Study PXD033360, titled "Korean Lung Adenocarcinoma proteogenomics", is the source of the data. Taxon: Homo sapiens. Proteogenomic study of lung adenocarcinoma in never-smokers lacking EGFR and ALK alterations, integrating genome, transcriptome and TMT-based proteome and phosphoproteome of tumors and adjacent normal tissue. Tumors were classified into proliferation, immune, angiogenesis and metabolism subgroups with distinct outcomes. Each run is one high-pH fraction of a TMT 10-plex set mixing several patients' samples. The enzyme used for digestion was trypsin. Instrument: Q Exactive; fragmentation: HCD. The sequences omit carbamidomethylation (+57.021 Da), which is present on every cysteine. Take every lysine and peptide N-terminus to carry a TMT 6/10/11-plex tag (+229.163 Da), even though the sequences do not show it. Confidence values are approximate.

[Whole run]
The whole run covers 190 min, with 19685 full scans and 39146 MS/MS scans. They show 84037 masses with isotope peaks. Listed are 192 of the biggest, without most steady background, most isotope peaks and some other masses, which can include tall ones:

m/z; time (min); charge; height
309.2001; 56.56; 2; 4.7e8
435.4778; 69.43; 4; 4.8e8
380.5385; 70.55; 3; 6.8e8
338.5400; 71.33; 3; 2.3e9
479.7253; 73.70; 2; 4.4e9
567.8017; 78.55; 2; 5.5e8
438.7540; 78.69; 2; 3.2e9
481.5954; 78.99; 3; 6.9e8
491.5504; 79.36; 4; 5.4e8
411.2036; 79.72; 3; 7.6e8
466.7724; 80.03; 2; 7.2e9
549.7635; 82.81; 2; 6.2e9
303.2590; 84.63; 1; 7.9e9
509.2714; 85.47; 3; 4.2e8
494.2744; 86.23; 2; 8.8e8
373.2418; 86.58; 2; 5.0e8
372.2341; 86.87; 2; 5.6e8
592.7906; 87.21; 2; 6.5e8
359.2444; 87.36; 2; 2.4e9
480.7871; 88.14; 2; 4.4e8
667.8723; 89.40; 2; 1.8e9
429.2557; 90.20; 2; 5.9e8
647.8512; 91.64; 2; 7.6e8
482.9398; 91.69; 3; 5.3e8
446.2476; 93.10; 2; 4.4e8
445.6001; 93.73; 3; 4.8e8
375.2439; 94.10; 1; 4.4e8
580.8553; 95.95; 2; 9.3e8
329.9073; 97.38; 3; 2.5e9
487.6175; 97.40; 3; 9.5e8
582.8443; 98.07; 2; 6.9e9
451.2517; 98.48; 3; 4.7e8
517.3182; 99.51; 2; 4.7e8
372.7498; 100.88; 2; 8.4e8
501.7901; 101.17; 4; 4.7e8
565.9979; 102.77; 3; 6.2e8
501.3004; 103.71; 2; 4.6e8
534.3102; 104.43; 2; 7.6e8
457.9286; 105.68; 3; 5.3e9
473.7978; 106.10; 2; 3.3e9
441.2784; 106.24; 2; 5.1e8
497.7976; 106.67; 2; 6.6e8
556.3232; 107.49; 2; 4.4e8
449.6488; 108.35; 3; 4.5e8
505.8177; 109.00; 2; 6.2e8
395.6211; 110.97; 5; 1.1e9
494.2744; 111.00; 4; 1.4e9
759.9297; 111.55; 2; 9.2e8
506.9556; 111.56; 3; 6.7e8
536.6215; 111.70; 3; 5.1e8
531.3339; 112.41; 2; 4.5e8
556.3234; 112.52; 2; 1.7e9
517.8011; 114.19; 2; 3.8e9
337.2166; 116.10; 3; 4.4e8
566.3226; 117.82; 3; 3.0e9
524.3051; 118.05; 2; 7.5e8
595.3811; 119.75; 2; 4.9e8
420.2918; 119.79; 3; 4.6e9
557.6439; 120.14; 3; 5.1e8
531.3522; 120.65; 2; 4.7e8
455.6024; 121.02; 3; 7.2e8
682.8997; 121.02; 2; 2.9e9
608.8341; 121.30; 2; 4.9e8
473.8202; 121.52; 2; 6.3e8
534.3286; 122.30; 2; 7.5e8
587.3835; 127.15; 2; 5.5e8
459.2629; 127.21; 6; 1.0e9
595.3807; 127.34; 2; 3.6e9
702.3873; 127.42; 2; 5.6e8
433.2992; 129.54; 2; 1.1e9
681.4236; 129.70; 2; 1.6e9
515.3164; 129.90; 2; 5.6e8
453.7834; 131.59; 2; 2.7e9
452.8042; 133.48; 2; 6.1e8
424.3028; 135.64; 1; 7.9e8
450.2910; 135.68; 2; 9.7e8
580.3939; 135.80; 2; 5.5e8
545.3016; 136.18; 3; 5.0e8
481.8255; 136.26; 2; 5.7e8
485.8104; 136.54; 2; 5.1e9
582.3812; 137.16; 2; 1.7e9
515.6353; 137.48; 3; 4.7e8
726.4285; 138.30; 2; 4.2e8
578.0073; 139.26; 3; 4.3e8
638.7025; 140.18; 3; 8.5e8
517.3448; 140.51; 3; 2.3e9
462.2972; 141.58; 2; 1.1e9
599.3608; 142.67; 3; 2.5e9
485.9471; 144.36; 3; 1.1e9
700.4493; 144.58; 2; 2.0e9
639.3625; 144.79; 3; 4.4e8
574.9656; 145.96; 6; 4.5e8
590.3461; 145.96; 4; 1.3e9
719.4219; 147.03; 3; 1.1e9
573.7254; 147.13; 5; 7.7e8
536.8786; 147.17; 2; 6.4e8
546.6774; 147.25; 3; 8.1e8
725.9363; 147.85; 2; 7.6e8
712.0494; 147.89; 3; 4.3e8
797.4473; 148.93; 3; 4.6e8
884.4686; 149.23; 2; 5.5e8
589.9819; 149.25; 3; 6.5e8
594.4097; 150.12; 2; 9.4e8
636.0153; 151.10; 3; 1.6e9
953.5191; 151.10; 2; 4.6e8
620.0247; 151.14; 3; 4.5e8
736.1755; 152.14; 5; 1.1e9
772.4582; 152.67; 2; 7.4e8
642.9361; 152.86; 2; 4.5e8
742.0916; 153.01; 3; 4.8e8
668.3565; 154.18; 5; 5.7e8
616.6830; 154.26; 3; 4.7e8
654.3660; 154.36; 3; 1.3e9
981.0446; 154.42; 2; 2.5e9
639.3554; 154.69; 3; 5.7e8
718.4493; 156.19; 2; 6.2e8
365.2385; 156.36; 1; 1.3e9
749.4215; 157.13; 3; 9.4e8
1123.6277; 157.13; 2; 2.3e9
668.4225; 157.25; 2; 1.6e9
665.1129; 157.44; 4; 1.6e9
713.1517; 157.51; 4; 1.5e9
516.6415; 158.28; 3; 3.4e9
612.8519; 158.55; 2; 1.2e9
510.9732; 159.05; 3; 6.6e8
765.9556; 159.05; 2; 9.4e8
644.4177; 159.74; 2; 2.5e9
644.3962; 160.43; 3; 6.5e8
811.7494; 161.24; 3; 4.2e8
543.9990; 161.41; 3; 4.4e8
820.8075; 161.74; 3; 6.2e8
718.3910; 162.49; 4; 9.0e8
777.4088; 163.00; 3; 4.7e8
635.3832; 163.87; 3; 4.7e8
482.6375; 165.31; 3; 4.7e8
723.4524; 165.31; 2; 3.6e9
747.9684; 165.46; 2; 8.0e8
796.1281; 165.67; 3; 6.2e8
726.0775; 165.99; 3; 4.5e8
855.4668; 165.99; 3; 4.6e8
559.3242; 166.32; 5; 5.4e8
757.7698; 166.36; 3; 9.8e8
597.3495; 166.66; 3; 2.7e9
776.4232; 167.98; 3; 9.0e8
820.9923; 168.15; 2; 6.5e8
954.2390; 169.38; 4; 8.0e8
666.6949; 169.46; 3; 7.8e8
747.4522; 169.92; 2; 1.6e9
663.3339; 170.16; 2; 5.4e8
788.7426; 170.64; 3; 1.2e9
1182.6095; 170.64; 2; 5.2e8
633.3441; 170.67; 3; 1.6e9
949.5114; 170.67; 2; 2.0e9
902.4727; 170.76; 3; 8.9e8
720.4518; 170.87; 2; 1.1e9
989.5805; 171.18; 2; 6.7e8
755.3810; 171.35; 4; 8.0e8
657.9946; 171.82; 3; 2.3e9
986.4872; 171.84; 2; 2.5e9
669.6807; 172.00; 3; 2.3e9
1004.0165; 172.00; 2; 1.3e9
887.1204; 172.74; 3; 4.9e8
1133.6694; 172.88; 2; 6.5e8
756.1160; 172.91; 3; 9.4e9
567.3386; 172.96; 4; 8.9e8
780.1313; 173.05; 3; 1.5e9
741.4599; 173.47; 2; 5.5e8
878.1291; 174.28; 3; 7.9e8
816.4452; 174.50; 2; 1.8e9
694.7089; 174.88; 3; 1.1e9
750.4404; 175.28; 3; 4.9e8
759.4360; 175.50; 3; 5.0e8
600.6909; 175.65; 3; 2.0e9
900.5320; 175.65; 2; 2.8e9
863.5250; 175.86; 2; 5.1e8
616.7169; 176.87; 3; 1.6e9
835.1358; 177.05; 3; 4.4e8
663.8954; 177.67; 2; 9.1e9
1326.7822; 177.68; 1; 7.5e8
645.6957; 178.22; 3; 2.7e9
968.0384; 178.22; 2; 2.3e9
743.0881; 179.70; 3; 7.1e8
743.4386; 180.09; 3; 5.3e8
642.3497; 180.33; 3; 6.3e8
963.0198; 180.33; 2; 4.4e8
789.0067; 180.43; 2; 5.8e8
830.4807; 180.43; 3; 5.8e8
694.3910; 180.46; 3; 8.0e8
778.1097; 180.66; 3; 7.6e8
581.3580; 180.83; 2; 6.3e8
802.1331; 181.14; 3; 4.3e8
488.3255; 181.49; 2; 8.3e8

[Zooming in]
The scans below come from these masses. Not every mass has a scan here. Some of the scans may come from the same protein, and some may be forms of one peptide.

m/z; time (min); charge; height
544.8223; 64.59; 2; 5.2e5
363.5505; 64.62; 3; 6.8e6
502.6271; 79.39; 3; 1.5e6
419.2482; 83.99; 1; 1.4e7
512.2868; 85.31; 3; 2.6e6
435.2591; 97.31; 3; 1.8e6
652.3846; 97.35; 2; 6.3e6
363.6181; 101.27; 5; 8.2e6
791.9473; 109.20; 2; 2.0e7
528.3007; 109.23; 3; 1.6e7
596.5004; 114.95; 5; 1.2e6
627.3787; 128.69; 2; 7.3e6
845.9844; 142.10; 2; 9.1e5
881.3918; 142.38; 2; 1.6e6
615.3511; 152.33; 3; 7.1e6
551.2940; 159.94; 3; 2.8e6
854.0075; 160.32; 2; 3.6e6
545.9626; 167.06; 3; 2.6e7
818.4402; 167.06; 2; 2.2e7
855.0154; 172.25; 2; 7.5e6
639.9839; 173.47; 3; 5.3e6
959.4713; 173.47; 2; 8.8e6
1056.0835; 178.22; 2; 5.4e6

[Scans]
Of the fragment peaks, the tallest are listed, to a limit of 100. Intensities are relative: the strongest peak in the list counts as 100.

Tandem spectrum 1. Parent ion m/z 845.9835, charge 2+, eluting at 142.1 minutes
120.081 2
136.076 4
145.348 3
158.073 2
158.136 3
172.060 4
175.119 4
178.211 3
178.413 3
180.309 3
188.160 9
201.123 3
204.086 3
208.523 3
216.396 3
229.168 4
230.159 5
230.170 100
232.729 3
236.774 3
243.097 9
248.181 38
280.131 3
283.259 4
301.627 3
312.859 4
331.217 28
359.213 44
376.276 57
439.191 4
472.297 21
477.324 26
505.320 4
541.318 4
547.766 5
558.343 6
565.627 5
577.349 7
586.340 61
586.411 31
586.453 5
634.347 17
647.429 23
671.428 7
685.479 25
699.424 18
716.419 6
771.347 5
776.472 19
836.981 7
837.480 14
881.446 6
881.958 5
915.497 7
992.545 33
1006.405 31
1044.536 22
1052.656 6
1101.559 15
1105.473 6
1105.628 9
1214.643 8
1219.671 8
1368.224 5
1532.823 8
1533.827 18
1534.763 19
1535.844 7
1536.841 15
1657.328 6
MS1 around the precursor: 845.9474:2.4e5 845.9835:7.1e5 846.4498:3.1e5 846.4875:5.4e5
Annotation: y1 (376.276); y2 (477.324); y4 (647.429); y5 (776.472); y7 (992.545); y8 (1105.628); y9 (1219.671); b1 (359.213); b2 (472.297); b3 (586.340); b4 (699.424); b6 (915.497); b7 (1044.536); b8 (1101.559); b9 (1214.643); a1 (331.217); a3 (558.343); a4 (671.428); p-18^2 (836.981); internal IS (201.123); cleaved tag (230.170)
Peptide call: ELNISEEGITK (99%)
Source protein: Nucleolar transcription factor 1 (UBTF, P17480)

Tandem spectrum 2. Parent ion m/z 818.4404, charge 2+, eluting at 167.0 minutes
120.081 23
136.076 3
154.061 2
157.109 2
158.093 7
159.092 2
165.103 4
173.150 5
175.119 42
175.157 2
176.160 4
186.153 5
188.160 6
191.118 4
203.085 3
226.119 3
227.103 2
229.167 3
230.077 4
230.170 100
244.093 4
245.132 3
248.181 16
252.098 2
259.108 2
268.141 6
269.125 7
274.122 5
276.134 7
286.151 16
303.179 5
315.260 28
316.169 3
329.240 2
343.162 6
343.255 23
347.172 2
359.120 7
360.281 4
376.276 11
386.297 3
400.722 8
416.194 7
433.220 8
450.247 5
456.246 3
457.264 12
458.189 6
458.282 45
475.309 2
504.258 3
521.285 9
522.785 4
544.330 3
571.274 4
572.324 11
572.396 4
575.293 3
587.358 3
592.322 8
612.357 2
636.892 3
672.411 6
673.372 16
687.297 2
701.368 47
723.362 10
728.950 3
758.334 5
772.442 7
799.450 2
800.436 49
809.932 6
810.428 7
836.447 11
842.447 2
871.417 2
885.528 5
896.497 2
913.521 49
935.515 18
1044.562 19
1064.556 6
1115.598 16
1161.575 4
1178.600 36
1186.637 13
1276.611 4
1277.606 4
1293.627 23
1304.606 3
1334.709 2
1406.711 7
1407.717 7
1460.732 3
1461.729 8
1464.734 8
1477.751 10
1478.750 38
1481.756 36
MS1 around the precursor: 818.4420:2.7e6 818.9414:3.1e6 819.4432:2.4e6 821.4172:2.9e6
Annotation: y1 (175.119); y2 (303.179); y3 (450.247); y4 (521.285); y5 (592.322); y6 (723.362); y7 (836.447); y8 (935.515); y9 (1064.556); y10 (1178.600); y11 (1293.627); b1 (343.255); b2 (458.282); b3 (572.324); b4 (701.368); b5 (800.436); b6 (913.521); b7 (1044.562); b8 (1115.598); b9 (1186.637); y1-18 (157.109); y1-17 (158.093); y2-17 (286.151); y3-17 (433.220); y4-17 (504.258); y5-17 (575.293); y10-17 (1161.575); y11-17 (1276.611); b6-17 (896.497); a1 (315.260); a3 (544.330); a4 (673.372); a5 (772.442); a6 (885.528); p-17^2 (809.932); internal MA (203.085); internal DN (230.077); internal NE (244.093); internal LM (245.132); internal MAA (274.122); internal FQ (276.134); internal LMA (316.169); internal NEV (343.162); internal AFQ (347.172); internal DNE (359.120); internal NEVL (456.246); internal DNEV (458.189); immonium F (120.081); cleaved tag (230.170); p-17^2 13C (810.428); y11-17 13C (1277.606)
Peptide call: IDNEVLMAAFQR (99%)
Source protein: Protein mono-ADP-ribosyltransferase PARP9 (PARP9, Q8IXQ6)

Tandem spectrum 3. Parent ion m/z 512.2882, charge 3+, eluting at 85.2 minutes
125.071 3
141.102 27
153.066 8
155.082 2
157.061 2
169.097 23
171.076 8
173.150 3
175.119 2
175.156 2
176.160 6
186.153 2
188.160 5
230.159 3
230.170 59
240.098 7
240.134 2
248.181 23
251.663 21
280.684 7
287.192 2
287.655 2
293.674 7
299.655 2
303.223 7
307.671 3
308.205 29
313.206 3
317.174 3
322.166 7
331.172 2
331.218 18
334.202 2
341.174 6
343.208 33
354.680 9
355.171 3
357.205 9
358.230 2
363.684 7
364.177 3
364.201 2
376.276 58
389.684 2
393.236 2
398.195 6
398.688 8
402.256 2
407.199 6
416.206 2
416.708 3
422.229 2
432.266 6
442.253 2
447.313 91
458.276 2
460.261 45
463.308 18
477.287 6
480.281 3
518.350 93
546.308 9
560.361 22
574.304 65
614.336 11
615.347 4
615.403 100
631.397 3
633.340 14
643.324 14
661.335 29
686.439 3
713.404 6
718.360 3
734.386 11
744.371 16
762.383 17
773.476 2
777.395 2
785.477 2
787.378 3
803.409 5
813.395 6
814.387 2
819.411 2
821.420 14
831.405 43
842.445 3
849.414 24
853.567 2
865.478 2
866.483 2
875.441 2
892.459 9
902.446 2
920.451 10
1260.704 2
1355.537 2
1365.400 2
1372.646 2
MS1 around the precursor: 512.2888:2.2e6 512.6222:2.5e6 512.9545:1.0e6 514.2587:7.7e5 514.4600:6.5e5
Annotation: y1 (376.276); y2 (447.313); y3 (518.350); y4 (615.403); y4^2 (308.205); y5 (686.439); y6 (773.476); b1 (331.218); b2 (460.261); b3 (574.304); b4 (661.335); b5 (762.383); b6 (849.414); b7 (920.451); b2-18 (442.253); b4-18 (643.324); b5-18 (744.371); b6-18 (831.405); b7-18 (902.446); a1 (303.223); a2 (432.266); a3 (546.308); a4 (633.340); a5 (734.386); a6 (821.420); a7 (892.459); internal AP-28 (141.102); internal AP (169.097); internal APA (240.134); cleaved tag (230.170)
Peptide call: TENSTSAPAAK (99%)
Source protein: Histone H1.0 (H1-0, P07305)

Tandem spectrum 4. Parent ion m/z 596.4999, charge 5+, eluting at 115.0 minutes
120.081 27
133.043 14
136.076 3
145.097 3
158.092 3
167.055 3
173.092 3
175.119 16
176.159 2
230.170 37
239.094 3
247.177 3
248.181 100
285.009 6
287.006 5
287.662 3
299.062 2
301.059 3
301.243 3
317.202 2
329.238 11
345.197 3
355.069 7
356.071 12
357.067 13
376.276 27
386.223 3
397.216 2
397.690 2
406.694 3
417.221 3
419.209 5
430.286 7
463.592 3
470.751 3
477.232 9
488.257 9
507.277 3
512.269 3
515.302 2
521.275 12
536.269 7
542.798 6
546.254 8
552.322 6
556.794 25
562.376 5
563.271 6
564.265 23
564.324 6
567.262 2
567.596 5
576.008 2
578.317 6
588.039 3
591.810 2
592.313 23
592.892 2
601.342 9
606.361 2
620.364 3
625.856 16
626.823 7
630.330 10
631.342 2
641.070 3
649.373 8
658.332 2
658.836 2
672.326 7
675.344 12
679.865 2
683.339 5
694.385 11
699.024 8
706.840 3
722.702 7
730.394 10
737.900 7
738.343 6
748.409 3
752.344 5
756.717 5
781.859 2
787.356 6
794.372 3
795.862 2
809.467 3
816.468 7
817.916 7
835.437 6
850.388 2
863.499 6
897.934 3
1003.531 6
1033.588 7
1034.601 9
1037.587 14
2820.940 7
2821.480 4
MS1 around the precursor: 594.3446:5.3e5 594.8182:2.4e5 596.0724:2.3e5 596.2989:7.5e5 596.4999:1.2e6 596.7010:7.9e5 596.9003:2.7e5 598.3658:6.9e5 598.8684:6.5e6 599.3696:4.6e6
Annotation: no ion series assigned
Peptide call: unassigned

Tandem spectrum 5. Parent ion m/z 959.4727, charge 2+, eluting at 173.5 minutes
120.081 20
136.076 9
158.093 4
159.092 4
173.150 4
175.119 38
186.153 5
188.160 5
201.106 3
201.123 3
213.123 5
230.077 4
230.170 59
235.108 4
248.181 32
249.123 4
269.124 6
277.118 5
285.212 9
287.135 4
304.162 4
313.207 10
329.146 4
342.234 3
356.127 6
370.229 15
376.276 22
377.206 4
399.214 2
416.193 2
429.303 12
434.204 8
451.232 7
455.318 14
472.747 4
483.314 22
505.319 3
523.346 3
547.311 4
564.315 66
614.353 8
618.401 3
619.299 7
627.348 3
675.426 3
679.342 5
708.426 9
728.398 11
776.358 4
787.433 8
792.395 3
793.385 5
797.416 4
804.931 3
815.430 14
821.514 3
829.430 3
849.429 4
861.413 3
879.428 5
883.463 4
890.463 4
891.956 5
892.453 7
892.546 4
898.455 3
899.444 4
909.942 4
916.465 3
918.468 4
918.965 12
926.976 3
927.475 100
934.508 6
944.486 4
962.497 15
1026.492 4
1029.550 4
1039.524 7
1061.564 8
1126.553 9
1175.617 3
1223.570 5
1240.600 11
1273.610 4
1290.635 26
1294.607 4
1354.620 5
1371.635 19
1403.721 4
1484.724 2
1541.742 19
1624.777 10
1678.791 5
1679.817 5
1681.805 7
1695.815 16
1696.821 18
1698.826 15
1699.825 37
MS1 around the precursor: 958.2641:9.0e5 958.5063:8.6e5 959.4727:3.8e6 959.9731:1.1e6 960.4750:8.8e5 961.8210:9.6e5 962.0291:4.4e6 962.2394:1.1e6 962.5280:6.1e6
Annotation: y1 (175.119); y2 (304.162); y3 (451.232); y4 (564.315); y5 (679.342); y6 (793.385); y7 (892.453); y8 (1039.524); y9 (1126.553); y10 (1240.600); y11 (1371.635); y12 (1484.724); y13 (1541.742); b1 (377.206); b3 (547.311); b5 (792.395); b6 (879.428); b7 (1026.492); y1-17 (158.093); y2-17 (287.135); y3-17 (434.204); y6-17 (776.358); y10-17 (1223.570); b2-64 (370.229); b3-64 (483.314); b4-64 (614.353); b5-64 (728.398); b6-64 (815.430); b6-18 (861.413); b7-64 (962.497); b8-64 (1061.564); b9-64 (1175.617); b10-64 (1290.635); b11-64 (1403.721); p-64^2 (927.475); internal VND (329.146); internal GIMN (416.193); immonium F (120.081); cleaved tag (230.170)
Peptide call: M[Oxidation]GIMNSFVNDIFER (99%)
Source protein: Histone H2B type 1-D (H2BC5, P58876) (or a close relative)

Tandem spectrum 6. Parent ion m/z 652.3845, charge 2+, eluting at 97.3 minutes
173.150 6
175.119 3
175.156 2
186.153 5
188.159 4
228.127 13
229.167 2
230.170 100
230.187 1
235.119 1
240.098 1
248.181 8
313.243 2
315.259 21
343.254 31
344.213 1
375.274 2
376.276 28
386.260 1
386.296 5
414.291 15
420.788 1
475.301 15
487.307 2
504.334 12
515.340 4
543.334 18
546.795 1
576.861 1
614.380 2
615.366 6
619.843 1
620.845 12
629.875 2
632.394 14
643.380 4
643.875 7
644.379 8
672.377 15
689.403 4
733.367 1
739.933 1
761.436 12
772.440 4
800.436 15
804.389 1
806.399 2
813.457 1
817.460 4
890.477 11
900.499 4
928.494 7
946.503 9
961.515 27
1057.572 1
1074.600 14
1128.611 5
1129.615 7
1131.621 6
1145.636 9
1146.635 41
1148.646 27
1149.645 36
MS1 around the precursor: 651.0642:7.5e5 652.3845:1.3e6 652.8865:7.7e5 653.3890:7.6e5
Annotation: y1 (376.276); y2 (504.334); y3 (632.394); y4 (761.436); y5 (890.477); y6 (961.515); b1 (343.254); b2 (414.291); b3 (543.334); b4 (672.377); b5 (800.436); b6 (928.494); y2-17 (487.307); y3-18 (614.380); y3-17 (615.366); a1 (315.259); a2 (386.296); a3 (515.340); a4 (644.379); a5 (772.440); a6 (900.499); p-18^2 (643.380); p-17^2 (643.875); cleaved tag (230.170)
Peptide call: LAEEQQK (99%)
Source protein: Nucleolar transcription factor 1 (UBTF, P17480)

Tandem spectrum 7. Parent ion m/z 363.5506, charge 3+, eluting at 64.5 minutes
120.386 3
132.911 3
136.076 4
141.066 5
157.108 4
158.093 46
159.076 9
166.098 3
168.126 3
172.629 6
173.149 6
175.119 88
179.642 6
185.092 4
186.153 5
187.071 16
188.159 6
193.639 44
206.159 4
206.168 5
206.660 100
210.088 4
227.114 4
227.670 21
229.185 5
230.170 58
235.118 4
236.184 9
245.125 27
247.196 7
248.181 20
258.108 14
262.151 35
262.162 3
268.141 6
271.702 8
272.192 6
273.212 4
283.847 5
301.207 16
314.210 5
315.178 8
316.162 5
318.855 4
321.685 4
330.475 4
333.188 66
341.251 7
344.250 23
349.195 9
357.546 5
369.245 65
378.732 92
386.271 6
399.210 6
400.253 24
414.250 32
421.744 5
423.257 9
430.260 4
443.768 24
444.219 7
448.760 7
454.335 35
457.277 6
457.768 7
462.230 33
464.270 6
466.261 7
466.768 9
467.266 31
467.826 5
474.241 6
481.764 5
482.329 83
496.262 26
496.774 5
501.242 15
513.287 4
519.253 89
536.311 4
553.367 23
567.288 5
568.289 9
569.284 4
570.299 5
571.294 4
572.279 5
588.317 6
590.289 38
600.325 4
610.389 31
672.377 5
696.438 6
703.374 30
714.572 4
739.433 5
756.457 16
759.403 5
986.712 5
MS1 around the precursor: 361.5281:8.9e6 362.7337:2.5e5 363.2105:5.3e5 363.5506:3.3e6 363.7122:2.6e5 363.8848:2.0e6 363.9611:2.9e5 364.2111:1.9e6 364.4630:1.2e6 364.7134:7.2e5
Annotation: y1 (175.119); y2 (262.151); y3 (333.188); y4 (462.230); y5 (519.253); y6 (590.289); y7 (703.374); b1 (386.271); b1^2 (193.639); b4^2 (314.210); b5 (756.457); b5^2 (378.732); b6^2 (414.250); b7^2 (457.768); y1-18 (157.108); y1-17 (158.093); y2-17 (245.125); y3-18 (315.178); y3-17 (316.162); y4-18 (444.219); y5-18 (501.242); y6-18 (572.279); b2-17 (482.329); b3-17 (553.367); b4-17 (610.389); b5-17 (739.433); b7-18^2 (448.760); p-18^3 (357.546); internal AS-18 (141.066); internal AS (159.076); internal GE (187.071); internal AGE (258.108); cleaved tag (230.170)
Peptide call: RIAGEASR (99%)
Source protein: Histone H2B type 1-D (H2BC5, P58876) (or a close relative)

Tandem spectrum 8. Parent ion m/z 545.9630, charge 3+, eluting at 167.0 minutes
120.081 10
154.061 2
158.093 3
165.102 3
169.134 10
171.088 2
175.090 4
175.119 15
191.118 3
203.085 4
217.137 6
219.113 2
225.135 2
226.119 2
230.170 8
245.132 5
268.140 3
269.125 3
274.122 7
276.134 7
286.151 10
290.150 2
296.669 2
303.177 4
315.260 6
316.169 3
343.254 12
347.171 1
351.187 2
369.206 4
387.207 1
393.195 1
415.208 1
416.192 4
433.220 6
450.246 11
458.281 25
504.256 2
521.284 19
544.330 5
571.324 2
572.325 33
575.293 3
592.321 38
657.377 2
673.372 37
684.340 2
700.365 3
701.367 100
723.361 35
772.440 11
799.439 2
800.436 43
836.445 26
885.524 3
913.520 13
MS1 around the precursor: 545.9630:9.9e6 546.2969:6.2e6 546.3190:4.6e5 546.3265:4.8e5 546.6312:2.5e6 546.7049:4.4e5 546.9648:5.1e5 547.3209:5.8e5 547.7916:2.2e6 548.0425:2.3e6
Same neutral mass as scan 2, at another charge and at about the same time. Recurring here: that scan's b6, y1, y2, y3, y4, y5, y6 and y7.
Annotation: y1 (175.119); y2 (303.177); y3 (450.246); y4 (521.284); y5 (592.321); y6 (723.361); y7 (836.445); b1 (343.254); b2 (458.281); b3 (572.325); b4 (701.367); b5 (800.436); b6 (913.520); y1-17 (158.093); y2-17 (286.151); y3-17 (433.220); y4-17 (504.256); y5-17 (575.293); b4-17 (684.340); a1 (315.260); a3 (544.330); a4 (673.372); a5 (772.440); a6 (885.524); internal MA-28 (175.090); internal AF-28 (191.118); internal MA (203.085); internal LM-28 (217.137); internal AF (219.113); internal LM (245.132); internal MAA (274.122); internal FQ (276.134); internal AAF (290.150); internal LMA (316.169); internal AFQ (347.171); internal LMAA (387.207); immonium F (120.081); cleaved tag (230.170)
Peptide call: IDNEVLMAAFQR (99%)
Source protein: Protein mono-ADP-ribosyltransferase PARP9 (PARP9, Q8IXQ6)

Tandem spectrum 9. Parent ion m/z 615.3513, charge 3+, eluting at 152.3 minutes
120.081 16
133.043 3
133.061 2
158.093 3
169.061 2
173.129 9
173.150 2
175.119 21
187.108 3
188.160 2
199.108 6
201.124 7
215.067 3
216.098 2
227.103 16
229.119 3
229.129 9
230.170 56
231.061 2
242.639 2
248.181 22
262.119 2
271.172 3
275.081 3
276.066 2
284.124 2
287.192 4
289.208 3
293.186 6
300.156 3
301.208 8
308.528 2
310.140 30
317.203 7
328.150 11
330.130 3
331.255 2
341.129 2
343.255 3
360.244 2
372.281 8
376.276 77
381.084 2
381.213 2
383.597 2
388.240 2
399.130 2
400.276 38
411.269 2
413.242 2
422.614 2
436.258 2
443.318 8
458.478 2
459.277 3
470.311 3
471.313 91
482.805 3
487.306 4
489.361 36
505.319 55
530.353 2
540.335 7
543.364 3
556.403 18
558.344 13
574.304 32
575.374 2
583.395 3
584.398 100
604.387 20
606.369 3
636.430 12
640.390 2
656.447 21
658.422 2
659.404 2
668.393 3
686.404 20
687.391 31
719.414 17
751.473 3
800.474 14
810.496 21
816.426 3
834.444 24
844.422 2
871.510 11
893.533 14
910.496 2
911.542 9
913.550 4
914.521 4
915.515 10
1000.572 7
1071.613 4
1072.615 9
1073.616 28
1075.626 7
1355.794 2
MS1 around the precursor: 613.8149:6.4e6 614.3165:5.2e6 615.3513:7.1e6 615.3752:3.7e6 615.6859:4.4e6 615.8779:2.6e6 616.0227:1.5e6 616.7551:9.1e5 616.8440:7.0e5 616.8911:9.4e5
Annotation: y1 (376.276); y2 (505.319); y3 (604.387); y4 (719.414); y5 (834.444); b1 (287.192); b2 (400.276); b3 (471.313); b4 (584.398); b6 (810.496); b7 (911.542); y2-18 (487.306); y5-18 (816.426); b7-18 (893.533); a2 (372.281); a3 (443.318); a4 (556.403); internal TV-28 (173.129); internal PE-28 (199.108); internal TV (201.124); internal PE (227.103); internal VE (229.119); internal DD (231.061); internal PET-18 (310.140); internal PET (328.150); internal VDD (330.130); cleaved tag (230.170)
Peptide call: GIALPETVDDVEK (99%)
Source protein: Solute carrier family 22 member 3 (SLC22A3, O75751)

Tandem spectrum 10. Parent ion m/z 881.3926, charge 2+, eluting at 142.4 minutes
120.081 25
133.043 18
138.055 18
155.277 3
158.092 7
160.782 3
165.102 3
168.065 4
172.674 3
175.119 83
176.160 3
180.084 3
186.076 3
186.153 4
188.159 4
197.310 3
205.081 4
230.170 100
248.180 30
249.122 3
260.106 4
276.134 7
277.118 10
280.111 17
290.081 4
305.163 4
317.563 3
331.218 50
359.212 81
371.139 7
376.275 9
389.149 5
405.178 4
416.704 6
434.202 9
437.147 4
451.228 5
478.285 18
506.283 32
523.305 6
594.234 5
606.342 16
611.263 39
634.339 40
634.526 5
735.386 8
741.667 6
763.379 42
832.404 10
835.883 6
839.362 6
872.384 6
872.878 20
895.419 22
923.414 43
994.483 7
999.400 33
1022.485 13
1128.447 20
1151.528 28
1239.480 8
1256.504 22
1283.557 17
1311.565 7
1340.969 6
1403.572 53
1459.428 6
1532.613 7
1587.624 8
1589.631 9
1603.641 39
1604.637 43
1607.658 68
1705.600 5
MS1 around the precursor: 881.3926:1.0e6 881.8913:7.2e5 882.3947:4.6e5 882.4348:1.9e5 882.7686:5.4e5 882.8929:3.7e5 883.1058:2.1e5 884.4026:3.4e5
Annotation: y1 (175.119); y3 (451.228); y4 (611.263); y6 (839.362); y7 (999.400); y8 (1128.447); y9 (1256.504); y10 (1403.572); b1 (359.212); b2 (506.283); b3 (634.339); b4 (763.379); b5 (923.414); b6 (1022.485); b7 (1151.528); b8 (1311.565); y1-17 (158.092); y3-17 (434.202); y4-17 (594.234); y9-17 (1239.480); a1 (331.218); a2 (478.285); a3 (606.342); a4 (735.386); a5 (895.419); a6 (994.483); a8 (1283.557); p-18^2 (872.384); p-17^2 (872.878); internal FE-28 (249.122); internal CV (260.106); internal FQ (276.134); internal FE (277.118); internal EC (290.081); internal ECV-18 (371.139); internal ECV (389.149); internal FQE (405.178); internal ECF (437.147); immonium F (120.081); immonium C(cam) (133.043); cleaved tag (230.170)
Peptide call: EFQECVECFER (99%)
Source protein: Tetratricopeptide repeat protein 27 (TTC27, Q6P3X3)

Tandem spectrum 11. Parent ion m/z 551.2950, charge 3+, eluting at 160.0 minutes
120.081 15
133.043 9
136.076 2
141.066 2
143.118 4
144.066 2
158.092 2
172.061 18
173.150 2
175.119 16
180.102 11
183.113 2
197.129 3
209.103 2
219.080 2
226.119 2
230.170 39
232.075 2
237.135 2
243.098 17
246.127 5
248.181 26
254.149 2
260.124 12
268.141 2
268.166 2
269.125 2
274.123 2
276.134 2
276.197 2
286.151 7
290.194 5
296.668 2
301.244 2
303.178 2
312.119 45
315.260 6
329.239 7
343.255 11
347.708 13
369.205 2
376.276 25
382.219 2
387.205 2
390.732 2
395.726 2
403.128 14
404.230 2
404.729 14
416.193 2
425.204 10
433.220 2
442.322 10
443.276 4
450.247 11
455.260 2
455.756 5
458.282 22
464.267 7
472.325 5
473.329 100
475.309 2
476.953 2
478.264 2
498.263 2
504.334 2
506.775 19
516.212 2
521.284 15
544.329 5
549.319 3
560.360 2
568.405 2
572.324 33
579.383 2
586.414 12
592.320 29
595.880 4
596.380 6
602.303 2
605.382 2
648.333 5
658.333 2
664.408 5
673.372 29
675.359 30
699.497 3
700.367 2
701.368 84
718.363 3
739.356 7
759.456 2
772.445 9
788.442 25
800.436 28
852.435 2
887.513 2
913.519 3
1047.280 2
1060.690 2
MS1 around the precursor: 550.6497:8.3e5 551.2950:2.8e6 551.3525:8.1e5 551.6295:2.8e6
Against scan 8, this peptide measures about 16.00 Da heavier. Recurring here: scan 8's b4, b5, b6, y1, y2, y3, y4 and y5. Shifted by that mass: that scan's y6 to 739.356, y7 to 852.435.
Annotation: y1 (175.119); y2 (303.178); y3 (450.247); y4 (521.284); y5 (592.320); y5^2 (296.668); y6 (739.356); y7 (852.435); b1 (343.255); b2 (458.282); b3 (572.324); b4 (701.368); b5 (800.436); b6 (913.519); y1-17 (158.092); y2-17 (286.151); y3-17 (433.220); y6-64 (675.359); y7-64 (788.442); y8-64 (887.513); a1 (315.260); a3 (544.329); a4 (673.372); a5 (772.445); immonium F (120.081); cleaved tag (230.170)
Peptide call: IDNEVLM[Oxidation]AAFQR (99%)
Source protein: Protein mono-ADP-ribosyltransferase PARP9 (PARP9, Q8IXQ6)

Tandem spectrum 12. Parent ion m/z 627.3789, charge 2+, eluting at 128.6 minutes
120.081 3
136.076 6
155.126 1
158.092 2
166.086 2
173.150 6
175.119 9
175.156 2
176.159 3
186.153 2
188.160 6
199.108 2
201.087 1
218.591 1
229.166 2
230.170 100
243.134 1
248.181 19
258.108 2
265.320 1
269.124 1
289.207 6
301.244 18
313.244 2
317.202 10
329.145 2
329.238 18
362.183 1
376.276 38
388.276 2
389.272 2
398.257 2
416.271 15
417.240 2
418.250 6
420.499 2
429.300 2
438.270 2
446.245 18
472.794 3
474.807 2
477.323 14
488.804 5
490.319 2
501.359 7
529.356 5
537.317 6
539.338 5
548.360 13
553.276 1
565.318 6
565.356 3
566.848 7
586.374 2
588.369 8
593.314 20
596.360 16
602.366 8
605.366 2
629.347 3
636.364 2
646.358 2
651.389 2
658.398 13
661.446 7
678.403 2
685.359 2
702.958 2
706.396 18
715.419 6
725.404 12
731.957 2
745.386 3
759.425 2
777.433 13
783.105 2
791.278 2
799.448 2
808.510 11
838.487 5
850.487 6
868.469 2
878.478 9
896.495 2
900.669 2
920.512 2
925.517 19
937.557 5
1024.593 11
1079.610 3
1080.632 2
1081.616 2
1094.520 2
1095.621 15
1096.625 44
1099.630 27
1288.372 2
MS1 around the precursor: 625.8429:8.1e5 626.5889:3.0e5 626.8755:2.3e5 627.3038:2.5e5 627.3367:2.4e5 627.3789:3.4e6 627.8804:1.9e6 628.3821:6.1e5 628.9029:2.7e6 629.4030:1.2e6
Annotation: y1 (376.276); y2 (477.323); y3 (548.360); y4 (661.446); y5 (808.510); y6 (937.557); b1 (317.202); b2 (446.245); b3 (593.314); b4 (706.396); b5 (777.433); b6 (878.478); b5-18 (759.425); a1 (289.207); a2 (418.250); a3 (565.318); a4 (678.403); a6 (850.487); immonium F (120.081); cleaved tag (230.170)
Peptide call: SEFLATK (99%)
Source protein: Protein mono-ADP-ribosyltransferase PARP9 (PARP9, Q8IXQ6)

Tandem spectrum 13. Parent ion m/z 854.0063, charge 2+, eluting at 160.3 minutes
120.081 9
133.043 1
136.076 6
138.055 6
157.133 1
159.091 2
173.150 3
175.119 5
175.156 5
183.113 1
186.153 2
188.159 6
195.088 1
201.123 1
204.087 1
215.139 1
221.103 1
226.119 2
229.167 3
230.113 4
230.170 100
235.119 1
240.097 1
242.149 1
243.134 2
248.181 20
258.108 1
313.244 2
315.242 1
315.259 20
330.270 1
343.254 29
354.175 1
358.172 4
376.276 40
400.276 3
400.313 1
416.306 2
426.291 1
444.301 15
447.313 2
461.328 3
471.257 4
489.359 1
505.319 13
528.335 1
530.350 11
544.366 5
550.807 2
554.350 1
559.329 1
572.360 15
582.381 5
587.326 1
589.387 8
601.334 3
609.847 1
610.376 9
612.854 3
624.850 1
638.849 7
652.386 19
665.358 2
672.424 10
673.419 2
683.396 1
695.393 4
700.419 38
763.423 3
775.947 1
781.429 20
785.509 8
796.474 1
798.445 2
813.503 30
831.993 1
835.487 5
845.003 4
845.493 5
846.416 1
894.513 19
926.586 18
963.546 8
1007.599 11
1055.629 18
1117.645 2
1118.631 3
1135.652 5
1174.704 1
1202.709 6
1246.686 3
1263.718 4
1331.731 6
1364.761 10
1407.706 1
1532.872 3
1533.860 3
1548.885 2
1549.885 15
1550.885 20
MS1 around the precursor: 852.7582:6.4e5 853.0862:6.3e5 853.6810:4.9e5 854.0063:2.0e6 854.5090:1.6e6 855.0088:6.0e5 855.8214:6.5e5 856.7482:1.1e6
Annotation: y1 (376.276); y2 (505.319); y3 (652.386); y4 (781.429); y5 (894.513); y6 (1007.599); y7 (1135.652); y8 (1263.718); y9 (1364.761); b1 (343.254); b2 (444.301); b3 (572.360); b4 (700.419); b5 (813.503); b6 (926.586); b7 (1055.629); b9 (1331.731); y4-18 (763.423); y7-18 (1117.645); y7-17 (1118.631); y7-18^2 (559.329); y8-17 (1246.686); b2-18 (426.291); b3-18 (554.350); b4-17 (683.396); b5-17 (796.474); a1 (315.259); a2 (416.306); a3 (544.366); a4 (672.424); a5 (785.509); p-18^2 (845.003); p-17^2 (845.493); internal IE-28 (215.139); internal TQ (230.113); internal QL (242.149); internal IE (243.134); internal TQQ (358.172); internal TQQL (471.257); immonium F (120.081); cleaved tag (230.170)
Peptide call: LTQQLIEFEK (99%)
Source protein: Dynamin-binding protein (DNMBP, Q6XZF7)

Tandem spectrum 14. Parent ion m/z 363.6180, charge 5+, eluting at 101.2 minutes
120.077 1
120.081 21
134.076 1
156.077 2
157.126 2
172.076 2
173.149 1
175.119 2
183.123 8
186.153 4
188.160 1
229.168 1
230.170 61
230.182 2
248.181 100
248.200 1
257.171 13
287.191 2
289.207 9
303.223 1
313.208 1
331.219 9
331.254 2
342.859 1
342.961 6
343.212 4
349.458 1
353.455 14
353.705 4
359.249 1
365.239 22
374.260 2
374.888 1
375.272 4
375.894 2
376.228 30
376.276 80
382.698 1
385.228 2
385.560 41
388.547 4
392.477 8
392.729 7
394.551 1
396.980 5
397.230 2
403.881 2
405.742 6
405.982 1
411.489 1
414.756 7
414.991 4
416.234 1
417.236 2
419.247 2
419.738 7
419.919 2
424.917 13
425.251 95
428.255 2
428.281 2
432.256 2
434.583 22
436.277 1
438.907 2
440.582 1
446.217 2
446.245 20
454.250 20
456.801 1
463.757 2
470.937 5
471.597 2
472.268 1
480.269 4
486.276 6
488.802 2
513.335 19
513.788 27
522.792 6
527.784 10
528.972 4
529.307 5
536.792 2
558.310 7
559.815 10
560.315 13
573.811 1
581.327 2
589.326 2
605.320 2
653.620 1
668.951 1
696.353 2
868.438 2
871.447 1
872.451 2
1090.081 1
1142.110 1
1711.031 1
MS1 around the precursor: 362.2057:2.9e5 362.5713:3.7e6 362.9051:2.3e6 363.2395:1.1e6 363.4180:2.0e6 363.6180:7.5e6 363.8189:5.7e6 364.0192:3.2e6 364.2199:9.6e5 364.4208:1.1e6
Annotation: no ion series assigned
Peptide call: not identified

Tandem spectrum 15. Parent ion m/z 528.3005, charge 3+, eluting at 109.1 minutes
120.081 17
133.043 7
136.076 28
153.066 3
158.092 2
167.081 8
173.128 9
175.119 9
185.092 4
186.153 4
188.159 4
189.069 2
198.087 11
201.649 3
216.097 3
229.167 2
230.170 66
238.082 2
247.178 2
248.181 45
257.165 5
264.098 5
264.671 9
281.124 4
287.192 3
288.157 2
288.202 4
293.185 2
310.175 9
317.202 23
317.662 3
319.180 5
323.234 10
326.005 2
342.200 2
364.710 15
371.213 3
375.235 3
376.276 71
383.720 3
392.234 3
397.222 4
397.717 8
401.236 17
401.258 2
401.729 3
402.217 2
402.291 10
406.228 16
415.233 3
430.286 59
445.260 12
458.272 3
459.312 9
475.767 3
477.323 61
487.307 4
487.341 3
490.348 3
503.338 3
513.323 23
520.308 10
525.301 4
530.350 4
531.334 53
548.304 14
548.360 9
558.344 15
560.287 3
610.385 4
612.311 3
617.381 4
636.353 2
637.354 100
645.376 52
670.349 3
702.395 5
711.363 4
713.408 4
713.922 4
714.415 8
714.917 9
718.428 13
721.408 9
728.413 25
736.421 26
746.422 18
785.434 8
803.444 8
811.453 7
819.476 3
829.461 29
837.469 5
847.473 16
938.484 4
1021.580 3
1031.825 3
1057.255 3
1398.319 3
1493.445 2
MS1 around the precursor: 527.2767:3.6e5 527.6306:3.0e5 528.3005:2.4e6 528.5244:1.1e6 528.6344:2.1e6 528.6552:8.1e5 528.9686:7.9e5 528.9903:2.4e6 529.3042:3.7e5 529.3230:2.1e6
Annotation: y1 (376.276); y2 (477.323); y3 (637.354); y3^2 (319.180); y4 (736.421); y5 (837.469); b1 (317.202); b2 (430.286); b3 (531.334); b4 (645.376); b5 (746.422); b6 (847.473); y2-18 (459.312); y3-18^2 (310.175); b3-18 (513.323); b5-18 (728.413); b6-18 (829.461); a2 (402.291); a3 (503.338); a4 (617.381); a5 (718.428); a6 (819.476); internal TN-18 (198.087); internal TN (216.097); immonium C(cam) (133.043); cleaved tag (230.170)
Peptide call: SITNTTVCTK (99%)
Source protein: Splicing factor 1 (SF1, Q15637)

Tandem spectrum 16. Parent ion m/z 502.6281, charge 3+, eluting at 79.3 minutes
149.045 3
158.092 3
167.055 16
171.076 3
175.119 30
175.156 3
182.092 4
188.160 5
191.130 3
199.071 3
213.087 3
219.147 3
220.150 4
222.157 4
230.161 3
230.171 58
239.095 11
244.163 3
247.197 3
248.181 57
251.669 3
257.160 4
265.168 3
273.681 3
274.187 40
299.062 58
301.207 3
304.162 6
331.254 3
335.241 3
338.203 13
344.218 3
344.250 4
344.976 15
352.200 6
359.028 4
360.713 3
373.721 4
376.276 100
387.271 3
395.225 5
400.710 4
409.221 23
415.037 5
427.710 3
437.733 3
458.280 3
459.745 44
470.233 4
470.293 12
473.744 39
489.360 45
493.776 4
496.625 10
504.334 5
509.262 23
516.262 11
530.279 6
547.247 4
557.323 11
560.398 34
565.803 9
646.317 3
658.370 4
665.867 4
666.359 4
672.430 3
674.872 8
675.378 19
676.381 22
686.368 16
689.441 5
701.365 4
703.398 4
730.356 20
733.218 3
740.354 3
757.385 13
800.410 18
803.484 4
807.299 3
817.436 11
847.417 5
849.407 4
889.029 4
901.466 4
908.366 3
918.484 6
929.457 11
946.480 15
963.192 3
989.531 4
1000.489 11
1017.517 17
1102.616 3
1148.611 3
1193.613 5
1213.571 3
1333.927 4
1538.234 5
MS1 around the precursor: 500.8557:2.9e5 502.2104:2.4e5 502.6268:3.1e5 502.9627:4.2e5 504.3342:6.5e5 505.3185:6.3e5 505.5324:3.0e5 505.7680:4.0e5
Annotation: y1 (376.276); y2 (489.360); y3 (560.398); y4 (689.441); y5 (803.484); b2^2 (244.163); b4 (703.398); b4^2 (352.200); b5 (817.436); b5^2 (409.221); b6 (946.480); b6^2 (473.744); b7 (1017.517); b7^2 (509.262); b8^2 (565.803); b2-17 (470.293); b3-17 (557.323); b4-17 (686.368); b5-17 (800.410); b5-17^2 (400.710); b6-17 (929.457); b7-17 (1000.489); a6 (918.484); p-18^3 (496.625); cleaved tag (230.171)
Peptide call: RTSENEAIK (99%)
Source protein: Histone-lysine N-methyltransferase SETD2 (SETD2, Q9BYW2)

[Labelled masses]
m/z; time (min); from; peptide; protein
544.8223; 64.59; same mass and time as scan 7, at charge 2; RIAGEASR; H2BC5 (or a close relative)
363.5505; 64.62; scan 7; RIAGEASR; H2BC5 (or a close relative)
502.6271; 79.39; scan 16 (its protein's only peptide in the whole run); RTSENEAIK; SETD2 (rests on one peptide)
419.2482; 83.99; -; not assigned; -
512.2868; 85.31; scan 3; TENSTSAPAAK; H1-0
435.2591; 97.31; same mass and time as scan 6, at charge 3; LAEEQQK; UBTF
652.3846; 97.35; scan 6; LAEEQQK; UBTF
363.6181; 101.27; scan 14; not assigned; -
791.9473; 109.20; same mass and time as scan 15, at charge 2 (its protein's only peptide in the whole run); SITNTTVCTK; SF1 (rests on one peptide)
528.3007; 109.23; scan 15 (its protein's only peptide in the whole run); SITNTTVCTK; SF1 (rests on one peptide)
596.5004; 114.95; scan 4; not assigned; -
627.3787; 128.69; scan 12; SEFLATK; PARP9
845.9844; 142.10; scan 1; ELNISEEGITK; UBTF
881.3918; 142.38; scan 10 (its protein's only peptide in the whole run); EFQECVECFER; TTC27 (rests on one peptide)
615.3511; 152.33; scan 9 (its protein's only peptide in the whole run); GIALPETVDDVEK; SLC22A3 (rests on one peptide)
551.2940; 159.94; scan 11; IDNEVLM[Oxidation]AAFQR; PARP9
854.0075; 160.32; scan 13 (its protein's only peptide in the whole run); LTQQLIEFEK; DNMBP (rests on one peptide)
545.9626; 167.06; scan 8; IDNEVLMAAFQR; PARP9
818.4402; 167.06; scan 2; IDNEVLMAAFQR; PARP9
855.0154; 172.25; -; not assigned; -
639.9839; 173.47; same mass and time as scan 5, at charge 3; M[Oxidation]GIMNSFVNDIFER; H2BC5 (or a close relative)
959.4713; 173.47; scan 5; M[Oxidation]GIMNSFVNDIFER; H2BC5 (or a close relative)
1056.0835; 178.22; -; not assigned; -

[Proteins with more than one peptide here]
- Scans 1 and 6: 2 peptides of Nucleolar transcription factor 1 (UBTF, P17480). These scans cover residues 269-279 and 618-624 of its 764 residues.
- Scans 2, 8, 11 and 12: 2 peptides of Protein mono-ADP-ribosyltransferase PARP9 (PARP9, Q8IXQ6). These scans cover residues 362-368 and 674-685 of its 854 residues.
- Scans 5 and 7: 2 peptides of Histone H2B type 1-D (H2BC5, P58876). These scans cover residues 60-80 of its 126 residues. Each could also come from a close relative.